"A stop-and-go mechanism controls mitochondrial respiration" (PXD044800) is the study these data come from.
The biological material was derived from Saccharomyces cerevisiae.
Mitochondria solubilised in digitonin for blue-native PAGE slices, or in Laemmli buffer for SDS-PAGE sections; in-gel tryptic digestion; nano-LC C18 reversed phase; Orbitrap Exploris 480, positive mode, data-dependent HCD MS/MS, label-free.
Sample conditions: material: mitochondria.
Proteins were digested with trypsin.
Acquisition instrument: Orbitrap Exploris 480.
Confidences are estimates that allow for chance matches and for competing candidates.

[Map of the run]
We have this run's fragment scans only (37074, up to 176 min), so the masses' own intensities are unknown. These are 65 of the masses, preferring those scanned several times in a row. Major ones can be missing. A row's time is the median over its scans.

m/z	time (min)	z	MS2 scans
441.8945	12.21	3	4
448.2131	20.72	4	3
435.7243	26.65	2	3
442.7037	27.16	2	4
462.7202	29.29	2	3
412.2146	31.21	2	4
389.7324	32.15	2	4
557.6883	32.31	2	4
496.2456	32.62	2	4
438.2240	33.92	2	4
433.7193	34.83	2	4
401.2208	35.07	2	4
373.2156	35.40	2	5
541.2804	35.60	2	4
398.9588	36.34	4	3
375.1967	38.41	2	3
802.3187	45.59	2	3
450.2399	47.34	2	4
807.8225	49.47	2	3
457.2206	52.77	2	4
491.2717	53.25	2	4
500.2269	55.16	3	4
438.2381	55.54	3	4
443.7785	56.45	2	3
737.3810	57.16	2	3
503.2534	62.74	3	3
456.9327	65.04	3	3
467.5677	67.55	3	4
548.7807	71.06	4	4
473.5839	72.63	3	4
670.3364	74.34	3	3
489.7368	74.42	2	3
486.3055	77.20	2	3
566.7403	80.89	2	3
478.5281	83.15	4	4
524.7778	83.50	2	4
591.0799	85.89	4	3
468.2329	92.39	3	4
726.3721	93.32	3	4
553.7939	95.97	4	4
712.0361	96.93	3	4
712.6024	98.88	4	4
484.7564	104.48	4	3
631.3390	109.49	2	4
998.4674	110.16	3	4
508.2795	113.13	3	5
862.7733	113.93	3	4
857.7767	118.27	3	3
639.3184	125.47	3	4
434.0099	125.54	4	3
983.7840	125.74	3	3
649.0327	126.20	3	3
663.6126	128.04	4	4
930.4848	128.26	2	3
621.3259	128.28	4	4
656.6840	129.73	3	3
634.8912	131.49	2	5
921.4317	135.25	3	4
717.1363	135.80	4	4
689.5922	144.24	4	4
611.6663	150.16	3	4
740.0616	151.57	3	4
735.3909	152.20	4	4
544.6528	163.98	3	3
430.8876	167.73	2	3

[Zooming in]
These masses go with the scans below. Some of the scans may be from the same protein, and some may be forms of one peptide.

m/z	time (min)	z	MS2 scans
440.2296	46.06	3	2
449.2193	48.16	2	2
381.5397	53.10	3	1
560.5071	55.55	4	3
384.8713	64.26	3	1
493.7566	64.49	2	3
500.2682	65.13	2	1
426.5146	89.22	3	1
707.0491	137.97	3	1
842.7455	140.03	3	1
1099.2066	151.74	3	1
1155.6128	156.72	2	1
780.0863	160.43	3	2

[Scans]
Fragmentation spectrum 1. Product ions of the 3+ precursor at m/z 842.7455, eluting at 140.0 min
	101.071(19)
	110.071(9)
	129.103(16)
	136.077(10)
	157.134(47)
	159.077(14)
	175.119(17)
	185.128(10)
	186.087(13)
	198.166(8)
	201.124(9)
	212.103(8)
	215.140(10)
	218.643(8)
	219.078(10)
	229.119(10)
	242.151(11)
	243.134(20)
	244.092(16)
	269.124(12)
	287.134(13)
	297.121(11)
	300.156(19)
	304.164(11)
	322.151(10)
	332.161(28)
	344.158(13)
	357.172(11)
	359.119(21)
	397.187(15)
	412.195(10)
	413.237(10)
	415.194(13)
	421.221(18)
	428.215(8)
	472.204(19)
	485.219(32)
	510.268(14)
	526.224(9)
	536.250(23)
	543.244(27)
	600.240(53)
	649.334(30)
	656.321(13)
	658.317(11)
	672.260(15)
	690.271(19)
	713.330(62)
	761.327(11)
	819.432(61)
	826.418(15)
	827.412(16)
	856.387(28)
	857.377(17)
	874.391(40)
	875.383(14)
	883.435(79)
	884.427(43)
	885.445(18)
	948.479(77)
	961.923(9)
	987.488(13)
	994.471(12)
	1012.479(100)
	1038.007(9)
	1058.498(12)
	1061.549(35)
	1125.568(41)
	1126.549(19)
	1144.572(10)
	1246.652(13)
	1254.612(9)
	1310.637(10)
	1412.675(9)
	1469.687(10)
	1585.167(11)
Top hit: unassigned

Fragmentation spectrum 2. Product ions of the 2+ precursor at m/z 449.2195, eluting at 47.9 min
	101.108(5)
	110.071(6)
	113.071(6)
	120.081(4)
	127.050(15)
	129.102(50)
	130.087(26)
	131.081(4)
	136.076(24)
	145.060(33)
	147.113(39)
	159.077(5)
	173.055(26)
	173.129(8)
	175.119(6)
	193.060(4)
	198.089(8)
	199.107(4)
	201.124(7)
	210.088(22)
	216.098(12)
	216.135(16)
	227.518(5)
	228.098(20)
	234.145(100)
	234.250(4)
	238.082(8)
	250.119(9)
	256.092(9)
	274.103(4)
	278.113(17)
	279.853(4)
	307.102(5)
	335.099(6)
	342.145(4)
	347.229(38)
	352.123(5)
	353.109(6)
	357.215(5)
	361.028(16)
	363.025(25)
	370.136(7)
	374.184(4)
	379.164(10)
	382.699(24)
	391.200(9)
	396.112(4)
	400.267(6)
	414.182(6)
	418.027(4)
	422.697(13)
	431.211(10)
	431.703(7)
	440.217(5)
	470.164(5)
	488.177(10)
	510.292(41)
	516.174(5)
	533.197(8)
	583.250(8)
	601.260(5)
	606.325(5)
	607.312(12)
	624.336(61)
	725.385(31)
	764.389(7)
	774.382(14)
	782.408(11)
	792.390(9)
Top hit: DGTNYLSK, probability 0.99
Source protein: High-affinity hexose transporter HXT6 (HXT6, P39003) (or a close relative)
Peak annotations: 234.15 y2; 624.34 y5; 129.10 y1-H2O; 510.29 y4; 147.11 y1; 347.23 y3; 145.06 a2; 725.39 y6; 130.09 y1-NH3; 173.06 b2; 382.70 y7-H2O²⁺; 136.08 imm(Y); 278.11 int(NY); 216.14 y2-H2O; 216.10 int(TN); 607.31 y5-NH3; 782.41 y7; 379.16 int(TNY); 391.20 int(NYL); 256.09 b3-H2O; 250.12 int(NY-CO); 533.20 b5-H2O; 173.13 int(LS-CO); 198.09 int(TN-H2O); 201.12 int(LS); 370.14 b4-H2O; 764.39 y7-H2O; 606.33 y5-H2O; 159.08 int(GT); 101.11 imm(K); 440.22 precursor-H2O²⁺; 131.08 int(GT-CO); 274.10 b3

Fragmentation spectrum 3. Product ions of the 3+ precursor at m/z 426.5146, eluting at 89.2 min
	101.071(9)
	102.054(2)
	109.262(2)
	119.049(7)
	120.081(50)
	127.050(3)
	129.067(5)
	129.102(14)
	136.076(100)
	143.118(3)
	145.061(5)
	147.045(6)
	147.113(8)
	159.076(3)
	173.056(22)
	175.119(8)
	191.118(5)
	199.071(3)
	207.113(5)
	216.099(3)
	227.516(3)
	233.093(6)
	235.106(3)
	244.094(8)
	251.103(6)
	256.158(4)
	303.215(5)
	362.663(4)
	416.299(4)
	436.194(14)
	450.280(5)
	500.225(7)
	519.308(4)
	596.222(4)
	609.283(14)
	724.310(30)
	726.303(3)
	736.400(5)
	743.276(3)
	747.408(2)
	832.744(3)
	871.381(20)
Top hit: unknown

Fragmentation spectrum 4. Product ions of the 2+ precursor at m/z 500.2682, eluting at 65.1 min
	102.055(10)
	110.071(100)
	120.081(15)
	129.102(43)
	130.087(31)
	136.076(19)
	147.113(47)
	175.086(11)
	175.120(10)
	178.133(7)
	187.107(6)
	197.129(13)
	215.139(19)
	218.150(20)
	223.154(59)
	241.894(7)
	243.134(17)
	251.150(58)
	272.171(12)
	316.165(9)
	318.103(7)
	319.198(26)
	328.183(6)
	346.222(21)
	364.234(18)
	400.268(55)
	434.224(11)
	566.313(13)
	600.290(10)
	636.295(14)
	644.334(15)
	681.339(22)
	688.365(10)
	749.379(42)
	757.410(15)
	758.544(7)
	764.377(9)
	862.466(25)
Top hit: HLIW[+15.9949]DTAK, probability 0.90
Source protein: Succinate dehydrogenase [ubiquinone] cytochrome b subunit, mitochondrial (SDH3, P33421)
Peak annotations: 110.07 imm(H); 223.15 a2; 251.15 b2; 147.11 y1; 129.10 y1-H2O; 749.38 y6; 130.09 y1-NH3; 319.20 y3; 862.47 y7; 681.34 b5; 346.22 b3-H2O; 218.15 y2; 364.23 b3; 636.30 y5; 566.31 b4; 434.22 y4; 764.38 b6-H2O; 316.17 int(IW[+15.9949])

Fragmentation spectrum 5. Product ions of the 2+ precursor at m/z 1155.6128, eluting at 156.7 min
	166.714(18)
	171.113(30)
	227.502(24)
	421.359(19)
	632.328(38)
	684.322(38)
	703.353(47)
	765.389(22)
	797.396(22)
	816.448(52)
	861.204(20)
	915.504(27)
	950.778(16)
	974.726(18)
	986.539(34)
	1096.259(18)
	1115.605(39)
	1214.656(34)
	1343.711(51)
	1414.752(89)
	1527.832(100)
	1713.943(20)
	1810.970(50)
Top hit: VAVDDPSVLAEVEAVLAGVEAEK, probability 0.99
Source protein: High-affinity hexose transporter HXT6 (HXT6, P39003) (or a close relative)
Peak annotations: 1527.83 y15; 1414.75 y14; 816.45 y8; 1343.71 y13; 1810.97 y18; 703.35 y7; 1115.61 y11; 632.33 y6; 684.32 b7; 986.54 y10; 1214.66 y12; 171.11 b2; 915.50 y9; 765.39 b8-H2O; 1713.94 y17

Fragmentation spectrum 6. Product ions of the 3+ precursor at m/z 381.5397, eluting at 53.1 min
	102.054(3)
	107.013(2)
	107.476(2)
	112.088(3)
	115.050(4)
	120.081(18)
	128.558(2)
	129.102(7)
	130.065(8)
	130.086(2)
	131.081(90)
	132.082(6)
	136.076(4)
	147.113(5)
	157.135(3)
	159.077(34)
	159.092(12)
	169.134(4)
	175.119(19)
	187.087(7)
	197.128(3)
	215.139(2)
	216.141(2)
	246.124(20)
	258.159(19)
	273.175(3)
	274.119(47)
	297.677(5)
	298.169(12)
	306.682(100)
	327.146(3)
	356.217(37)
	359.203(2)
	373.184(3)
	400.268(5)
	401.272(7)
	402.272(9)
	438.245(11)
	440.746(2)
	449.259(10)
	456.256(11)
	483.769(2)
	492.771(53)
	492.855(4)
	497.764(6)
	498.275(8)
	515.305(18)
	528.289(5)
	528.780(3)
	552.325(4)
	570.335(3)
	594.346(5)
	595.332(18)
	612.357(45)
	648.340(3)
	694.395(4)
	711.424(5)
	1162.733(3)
Top hit: SASWVPPSRR, probability 0.99
Source protein: High-affinity hexose transporter HXT6 (HXT6, P39003) (or a close relative)
Peak annotations: 306.68 y5²⁺; 131.08 a2; 492.77 y8²⁺; 274.12 int(SW); 612.36 y5; 356.22 y6²⁺; 159.08 b2; 246.12 int(SW-CO); 175.12 y1; 258.16 y4²⁺; 595.33 y5-NH3; 515.31 y4; 298.17 y5-NH3²⁺; 159.09 imm(W); 438.25 int(PPSR); 449.26 y7²⁺; 498.28 y4-NH3; 594.35 y5-H2O; 528.29 y9²⁺; 297.68 y5-H2O²⁺; 711.42 y6; 694.40 y6-NH3; 169.13 int(VP-CO); 112.09 imm(R-NH3); 197.13 int(VP); 483.77 y8-H2O²⁺; 440.75 y7-NH3²⁺

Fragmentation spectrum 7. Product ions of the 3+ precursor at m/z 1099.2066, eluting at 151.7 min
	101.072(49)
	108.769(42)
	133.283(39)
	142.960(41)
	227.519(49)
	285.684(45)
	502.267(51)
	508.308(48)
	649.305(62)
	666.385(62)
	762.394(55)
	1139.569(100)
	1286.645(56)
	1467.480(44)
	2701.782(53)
Top hit: LIM[+15.9949]GAM[+15.9949]IQSLQQLTGDNYFFYYGTTIFK, probability 0.90
Source protein: High-affinity hexose transporter HXT6 (HXT6, P39003) (or a close relative)
Peak annotations: 1139.57 y9; 666.39 y6; 649.31 b6; 1286.65 y10; 762.39 b7; 502.27 b5; 101.07 imm(Q); 508.31 y4

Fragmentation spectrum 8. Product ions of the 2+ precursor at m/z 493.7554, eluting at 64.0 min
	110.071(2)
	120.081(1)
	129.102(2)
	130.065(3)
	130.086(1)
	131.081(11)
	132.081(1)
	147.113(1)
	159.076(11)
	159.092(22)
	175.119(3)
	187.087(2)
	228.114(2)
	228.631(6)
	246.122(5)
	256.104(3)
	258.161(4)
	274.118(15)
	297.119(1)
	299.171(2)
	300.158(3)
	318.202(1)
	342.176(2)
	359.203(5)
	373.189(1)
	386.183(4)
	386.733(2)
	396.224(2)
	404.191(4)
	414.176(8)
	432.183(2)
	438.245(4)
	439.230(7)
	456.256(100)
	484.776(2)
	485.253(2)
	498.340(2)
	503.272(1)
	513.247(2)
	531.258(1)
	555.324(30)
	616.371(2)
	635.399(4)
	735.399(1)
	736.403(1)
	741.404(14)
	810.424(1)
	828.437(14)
Compared with scan 6, this peptide measures about 156.10 Da lighter. Recurring here: scan 6's b2 and y1. Shifted by that mass, divided by the ion's charge: that scan's y4 to 359.20 (y3 here), y5 to 456.26 (y4 here), y5²⁺ to 228.63 (y4²⁺ here), y6 to 555.32 (y5 here).
Top hit: SASWVPPSR, probability 0.99
Source protein: High-affinity hexose transporter HXT6 (HXT6, P39003) (or a close relative)
Peak annotations: 456.26 y4; 555.32 y5; 159.09 imm(W); 274.12 int(SW); 828.44 y7; 741.40 y6; 131.08 a2; 159.08 b2; 414.18 b4-H2O; 439.23 y4-NH3; 228.63 y4²⁺; 246.12 int(SW-CO); 359.20 y3; 404.19 a4; 438.25 y4-H2O; 175.12 y1; 432.18 b4; 513.25 b5-H2O; 342.18 y3-NH3; 373.19 int(SWV); 810.42 y7-H2O; 531.26 b5

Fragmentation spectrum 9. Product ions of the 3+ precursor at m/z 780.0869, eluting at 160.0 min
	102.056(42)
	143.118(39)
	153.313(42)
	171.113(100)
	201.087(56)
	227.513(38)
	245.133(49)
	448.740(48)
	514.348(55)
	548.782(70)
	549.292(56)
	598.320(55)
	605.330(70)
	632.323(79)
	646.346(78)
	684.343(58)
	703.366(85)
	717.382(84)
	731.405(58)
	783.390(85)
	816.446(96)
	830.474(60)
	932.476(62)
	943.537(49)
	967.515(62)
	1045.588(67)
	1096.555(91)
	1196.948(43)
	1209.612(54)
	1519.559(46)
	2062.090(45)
Top hit: VAVDDPSVLAEVE[+14.0157]AVLAGVE[+14.0157]AEK, probability 0.15; or VAVDDPSVLAEVE[+14.0157]AVLAGVEAE[+14.0157]K, probability 0.15; or something else, probability 0.70
The fragments leave the site open.
Source protein: High-affinity hexose transporter HXT6 (HXT6, P39003) (or a close relative), if the peptide is right
Peak annotations (top candidate): 171.11 b2; 1096.56 b11; 783.39 b8; 717.38 y7; 646.35 y6; 967.52 b10; 830.47 y8; 102.06 imm(E); 143.12 a2

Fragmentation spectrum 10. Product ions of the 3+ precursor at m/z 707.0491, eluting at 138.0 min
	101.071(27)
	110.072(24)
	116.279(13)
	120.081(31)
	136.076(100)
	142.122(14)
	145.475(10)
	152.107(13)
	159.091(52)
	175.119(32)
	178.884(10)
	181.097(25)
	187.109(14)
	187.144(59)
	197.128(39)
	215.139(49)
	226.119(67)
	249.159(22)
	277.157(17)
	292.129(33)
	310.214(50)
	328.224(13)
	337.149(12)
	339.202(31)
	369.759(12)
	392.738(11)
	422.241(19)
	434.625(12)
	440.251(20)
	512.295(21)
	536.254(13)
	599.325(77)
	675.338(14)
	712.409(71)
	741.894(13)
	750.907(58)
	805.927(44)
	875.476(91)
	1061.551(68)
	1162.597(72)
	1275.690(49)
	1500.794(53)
Top hit: LTIYQPQLTWYLSSLHR, probability 0.99
Source protein: Succinate dehydrogenase [ubiquinone] cytochrome b subunit, mitochondrial (SDH3, P33421)
Peak annotations: 136.08 imm(Y); 875.48 y7; 599.33 y5; 1162.60 y9; 712.41 y6; 1061.55 y8; 226.12 int(QP); 187.14 a2; 750.91 y12²⁺; 1500.79 y12; 159.09 imm(W); 310.21 b3-H2O; 215.14 b2; 1275.69 y10; 805.93 y13-H2O²⁺; 197.13 b2-H2O; 292.13 int(YQ); 175.12 y1; 339.20 int(PQL); 101.07 imm(Q); 110.07 imm(H); 249.16 int(IY-CO); 512.30 y4; 440.25 int(PQLT); 277.16 int(IY); 741.89 y12-H2O²⁺; 328.22 b3

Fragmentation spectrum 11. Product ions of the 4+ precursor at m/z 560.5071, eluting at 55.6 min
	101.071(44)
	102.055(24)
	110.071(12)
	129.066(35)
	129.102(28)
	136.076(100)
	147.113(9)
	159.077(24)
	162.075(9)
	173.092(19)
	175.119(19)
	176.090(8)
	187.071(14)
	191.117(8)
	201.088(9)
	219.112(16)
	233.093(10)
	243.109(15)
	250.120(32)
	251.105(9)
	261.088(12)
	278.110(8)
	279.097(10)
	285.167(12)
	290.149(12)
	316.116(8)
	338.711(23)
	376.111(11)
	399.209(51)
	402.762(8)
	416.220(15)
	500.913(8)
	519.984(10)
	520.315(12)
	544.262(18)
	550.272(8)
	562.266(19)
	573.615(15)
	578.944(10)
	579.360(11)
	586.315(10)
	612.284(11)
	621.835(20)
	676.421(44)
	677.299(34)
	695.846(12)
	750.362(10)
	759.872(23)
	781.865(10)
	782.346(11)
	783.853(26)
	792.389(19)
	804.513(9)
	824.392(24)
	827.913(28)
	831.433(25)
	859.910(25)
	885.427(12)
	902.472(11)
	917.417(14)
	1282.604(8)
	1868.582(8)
Top hit: GANYDAEEM[+15.9949]AHDDKPLYKR, probability 0.99
Source protein: High-affinity hexose transporter HXT6 (HXT6, P39003)
Peak annotations: 136.08 imm(Y); 676.42 y5; 101.07 a2; 129.07 b2; 827.91 y14-CH4SO²⁺; 859.91 y14²⁺; 102.06 imm(E); 159.08 int(DA-CO); 824.39 y13²⁺; 338.71 y5²⁺; 759.87 y12²⁺; 621.84 y10²⁺; 173.09 int(AE-CO); 175.12 y1; 573.62 y14³⁺; 243.11 b3; 187.07 int(DA); 917.42 y15²⁺; 885.43 y15-CH4SO²⁺; 110.07 imm(H); 579.36 y4; 586.32 y9²⁺; 279.10 int(YD); 804.51 y6; 251.11 int(YD-CO); 201.09 int(AE); 316.12 int(DAE); 402.76 y6²⁺

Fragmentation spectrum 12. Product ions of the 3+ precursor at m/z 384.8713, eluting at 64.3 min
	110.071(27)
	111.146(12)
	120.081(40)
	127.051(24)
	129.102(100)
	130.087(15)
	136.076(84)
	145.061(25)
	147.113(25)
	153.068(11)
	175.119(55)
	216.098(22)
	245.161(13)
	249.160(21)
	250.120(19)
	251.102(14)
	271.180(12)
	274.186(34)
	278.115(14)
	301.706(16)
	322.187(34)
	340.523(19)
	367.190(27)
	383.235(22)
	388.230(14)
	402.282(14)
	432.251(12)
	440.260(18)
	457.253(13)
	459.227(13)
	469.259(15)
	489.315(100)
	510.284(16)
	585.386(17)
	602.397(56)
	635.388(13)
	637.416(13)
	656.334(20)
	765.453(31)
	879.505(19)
Compared with scan 2, the neutral mass is about 255.17 Da heavier. Moved by the same mass: that scan's y1 to 402.28 (y3 here), y2 to 489.32 (y4 here), y3 to 602.40 (y5 here), y4 to 765.45 (y6 here), y5 to 879.51 (y7 here).
Top hit: DGTNYLSKVR, probability 0.99
Source protein: High-affinity hexose transporter HXT6 (HXT6, P39003) (or a close relative)
Peak annotations: 489.32 y4; 136.08 imm(Y); 602.40 y5; 175.12 y1; 274.19 y2; 765.45 y6; 145.06 a2; 383.24 y6²⁺; 216.10 int(TN); 879.51 y7; 250.12 int(NY-CO); 440.26 y7²⁺; 301.71 y5²⁺; 510.28 y9-H2O²⁺; 402.28 y3; 278.12 int(NY); 245.16 y4²⁺

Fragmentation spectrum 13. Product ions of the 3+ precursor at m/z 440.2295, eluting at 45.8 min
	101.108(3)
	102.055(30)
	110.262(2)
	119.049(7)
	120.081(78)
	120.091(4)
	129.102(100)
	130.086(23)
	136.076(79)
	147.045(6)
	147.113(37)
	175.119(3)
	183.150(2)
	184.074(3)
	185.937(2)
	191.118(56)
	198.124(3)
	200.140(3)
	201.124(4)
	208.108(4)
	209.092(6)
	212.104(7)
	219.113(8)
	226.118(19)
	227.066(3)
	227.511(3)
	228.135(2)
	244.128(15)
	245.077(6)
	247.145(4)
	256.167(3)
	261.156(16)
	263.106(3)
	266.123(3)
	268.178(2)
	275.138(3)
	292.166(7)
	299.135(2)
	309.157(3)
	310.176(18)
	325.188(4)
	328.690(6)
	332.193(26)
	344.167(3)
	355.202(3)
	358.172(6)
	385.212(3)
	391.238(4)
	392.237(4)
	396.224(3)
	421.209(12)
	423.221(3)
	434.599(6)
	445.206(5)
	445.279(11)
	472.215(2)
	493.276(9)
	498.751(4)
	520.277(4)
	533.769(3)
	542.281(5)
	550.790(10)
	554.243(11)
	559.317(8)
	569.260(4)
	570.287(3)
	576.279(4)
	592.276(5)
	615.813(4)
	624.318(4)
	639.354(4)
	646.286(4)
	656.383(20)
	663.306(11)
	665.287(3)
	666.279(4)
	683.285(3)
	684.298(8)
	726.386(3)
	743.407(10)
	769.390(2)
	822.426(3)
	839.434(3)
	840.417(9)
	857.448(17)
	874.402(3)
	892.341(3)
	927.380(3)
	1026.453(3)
Top hit: AFDKNSPNIANK, probability 0.99
Source protein: Acyl carrier protein, mitochondrial (ACP1, P32463)
Peak annotations: 129.10 y1-H2O; 120.08 imm(F); 191.12 a2; 147.11 y1; 332.19 y3; 130.09 y1-NH3; 857.45 y8; 261.16 y2; 244.13 y2-NH3; 445.28 y4; 663.31 b6; 743.41 y7; 550.79 y10²⁺; 493.28 y9²⁺; 840.42 y8-NH3; 219.11 b2; 559.32 y5; 212.10 int(PN); 358.17 int(DKN); 328.69 y6²⁺; 542.28 y10-NH3²⁺; 445.21 b4-NH3; 576.28 b5; 639.35 y6-NH3; 624.32 y11²⁺; 646.29 b6-NH3; 325.19 int(PNI); 615.81 y11-NH3²⁺; 874.40 b8; 839.43 y8-H2O; 726.39 y7-NH3; 101.11 imm(K); 200.14 int(NI-CO); 396.22 int(PNIA); 228.14 int(NI); 299.14 int(NSP)

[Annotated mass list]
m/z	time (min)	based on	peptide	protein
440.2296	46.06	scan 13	AFDKNSPNIANK	ACP1
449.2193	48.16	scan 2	DGTNYLSK	HXT6 (or a close relative)
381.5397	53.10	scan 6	SASWVPPSRR	HXT6 (or a close relative)
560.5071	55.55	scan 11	GANYDAEEM[+15.9949]AHDDKPLYKR	HXT6
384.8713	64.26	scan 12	DGTNYLSKVR	HXT6 (or a close relative)
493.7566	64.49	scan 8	SASWVPPSR	HXT6 (or a close relative)
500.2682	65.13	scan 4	HLIW[+15.9949]DTAK	SDH3
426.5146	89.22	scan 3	unknown	-
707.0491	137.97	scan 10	LTIYQPQLTWYLSSLHR	SDH3
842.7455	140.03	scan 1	unknown	-
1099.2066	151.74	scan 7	LIM[+15.9949]GAM[+15.9949]IQSLQQLTGDNYFFYYGTTIFK	HXT6 (or a close relative)
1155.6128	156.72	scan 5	VAVDDPSVLAEVEAVLAGVEAEK	HXT6 (or a close relative)
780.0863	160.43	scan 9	VAVDDPSVLAEVE[+14.0157]AVLAGVE[+14.0157]AEK (only a guess)	HXT6 (or a close relative), if the peptide is right

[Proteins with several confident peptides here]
- Scans 2, 5, 6, 7, 8, 11 and 12: 7 peptides of High-affinity hexose transporter HXT6 (HXT6, P39003). These scans cover residues 105-114, 282-304, 325-352 and 537-565 of its 570 residues. 6 of the peptides could also come from a close relative. Scan 9 may belong here too.
- Scans 4 and 10: 2 peptides of Succinate dehydrogenase [ubiquinone] cytochrome b subunit, mitochondrial (SDH3, P33421). These scans cover residues 81-97 and 163-170 of its 198 residues.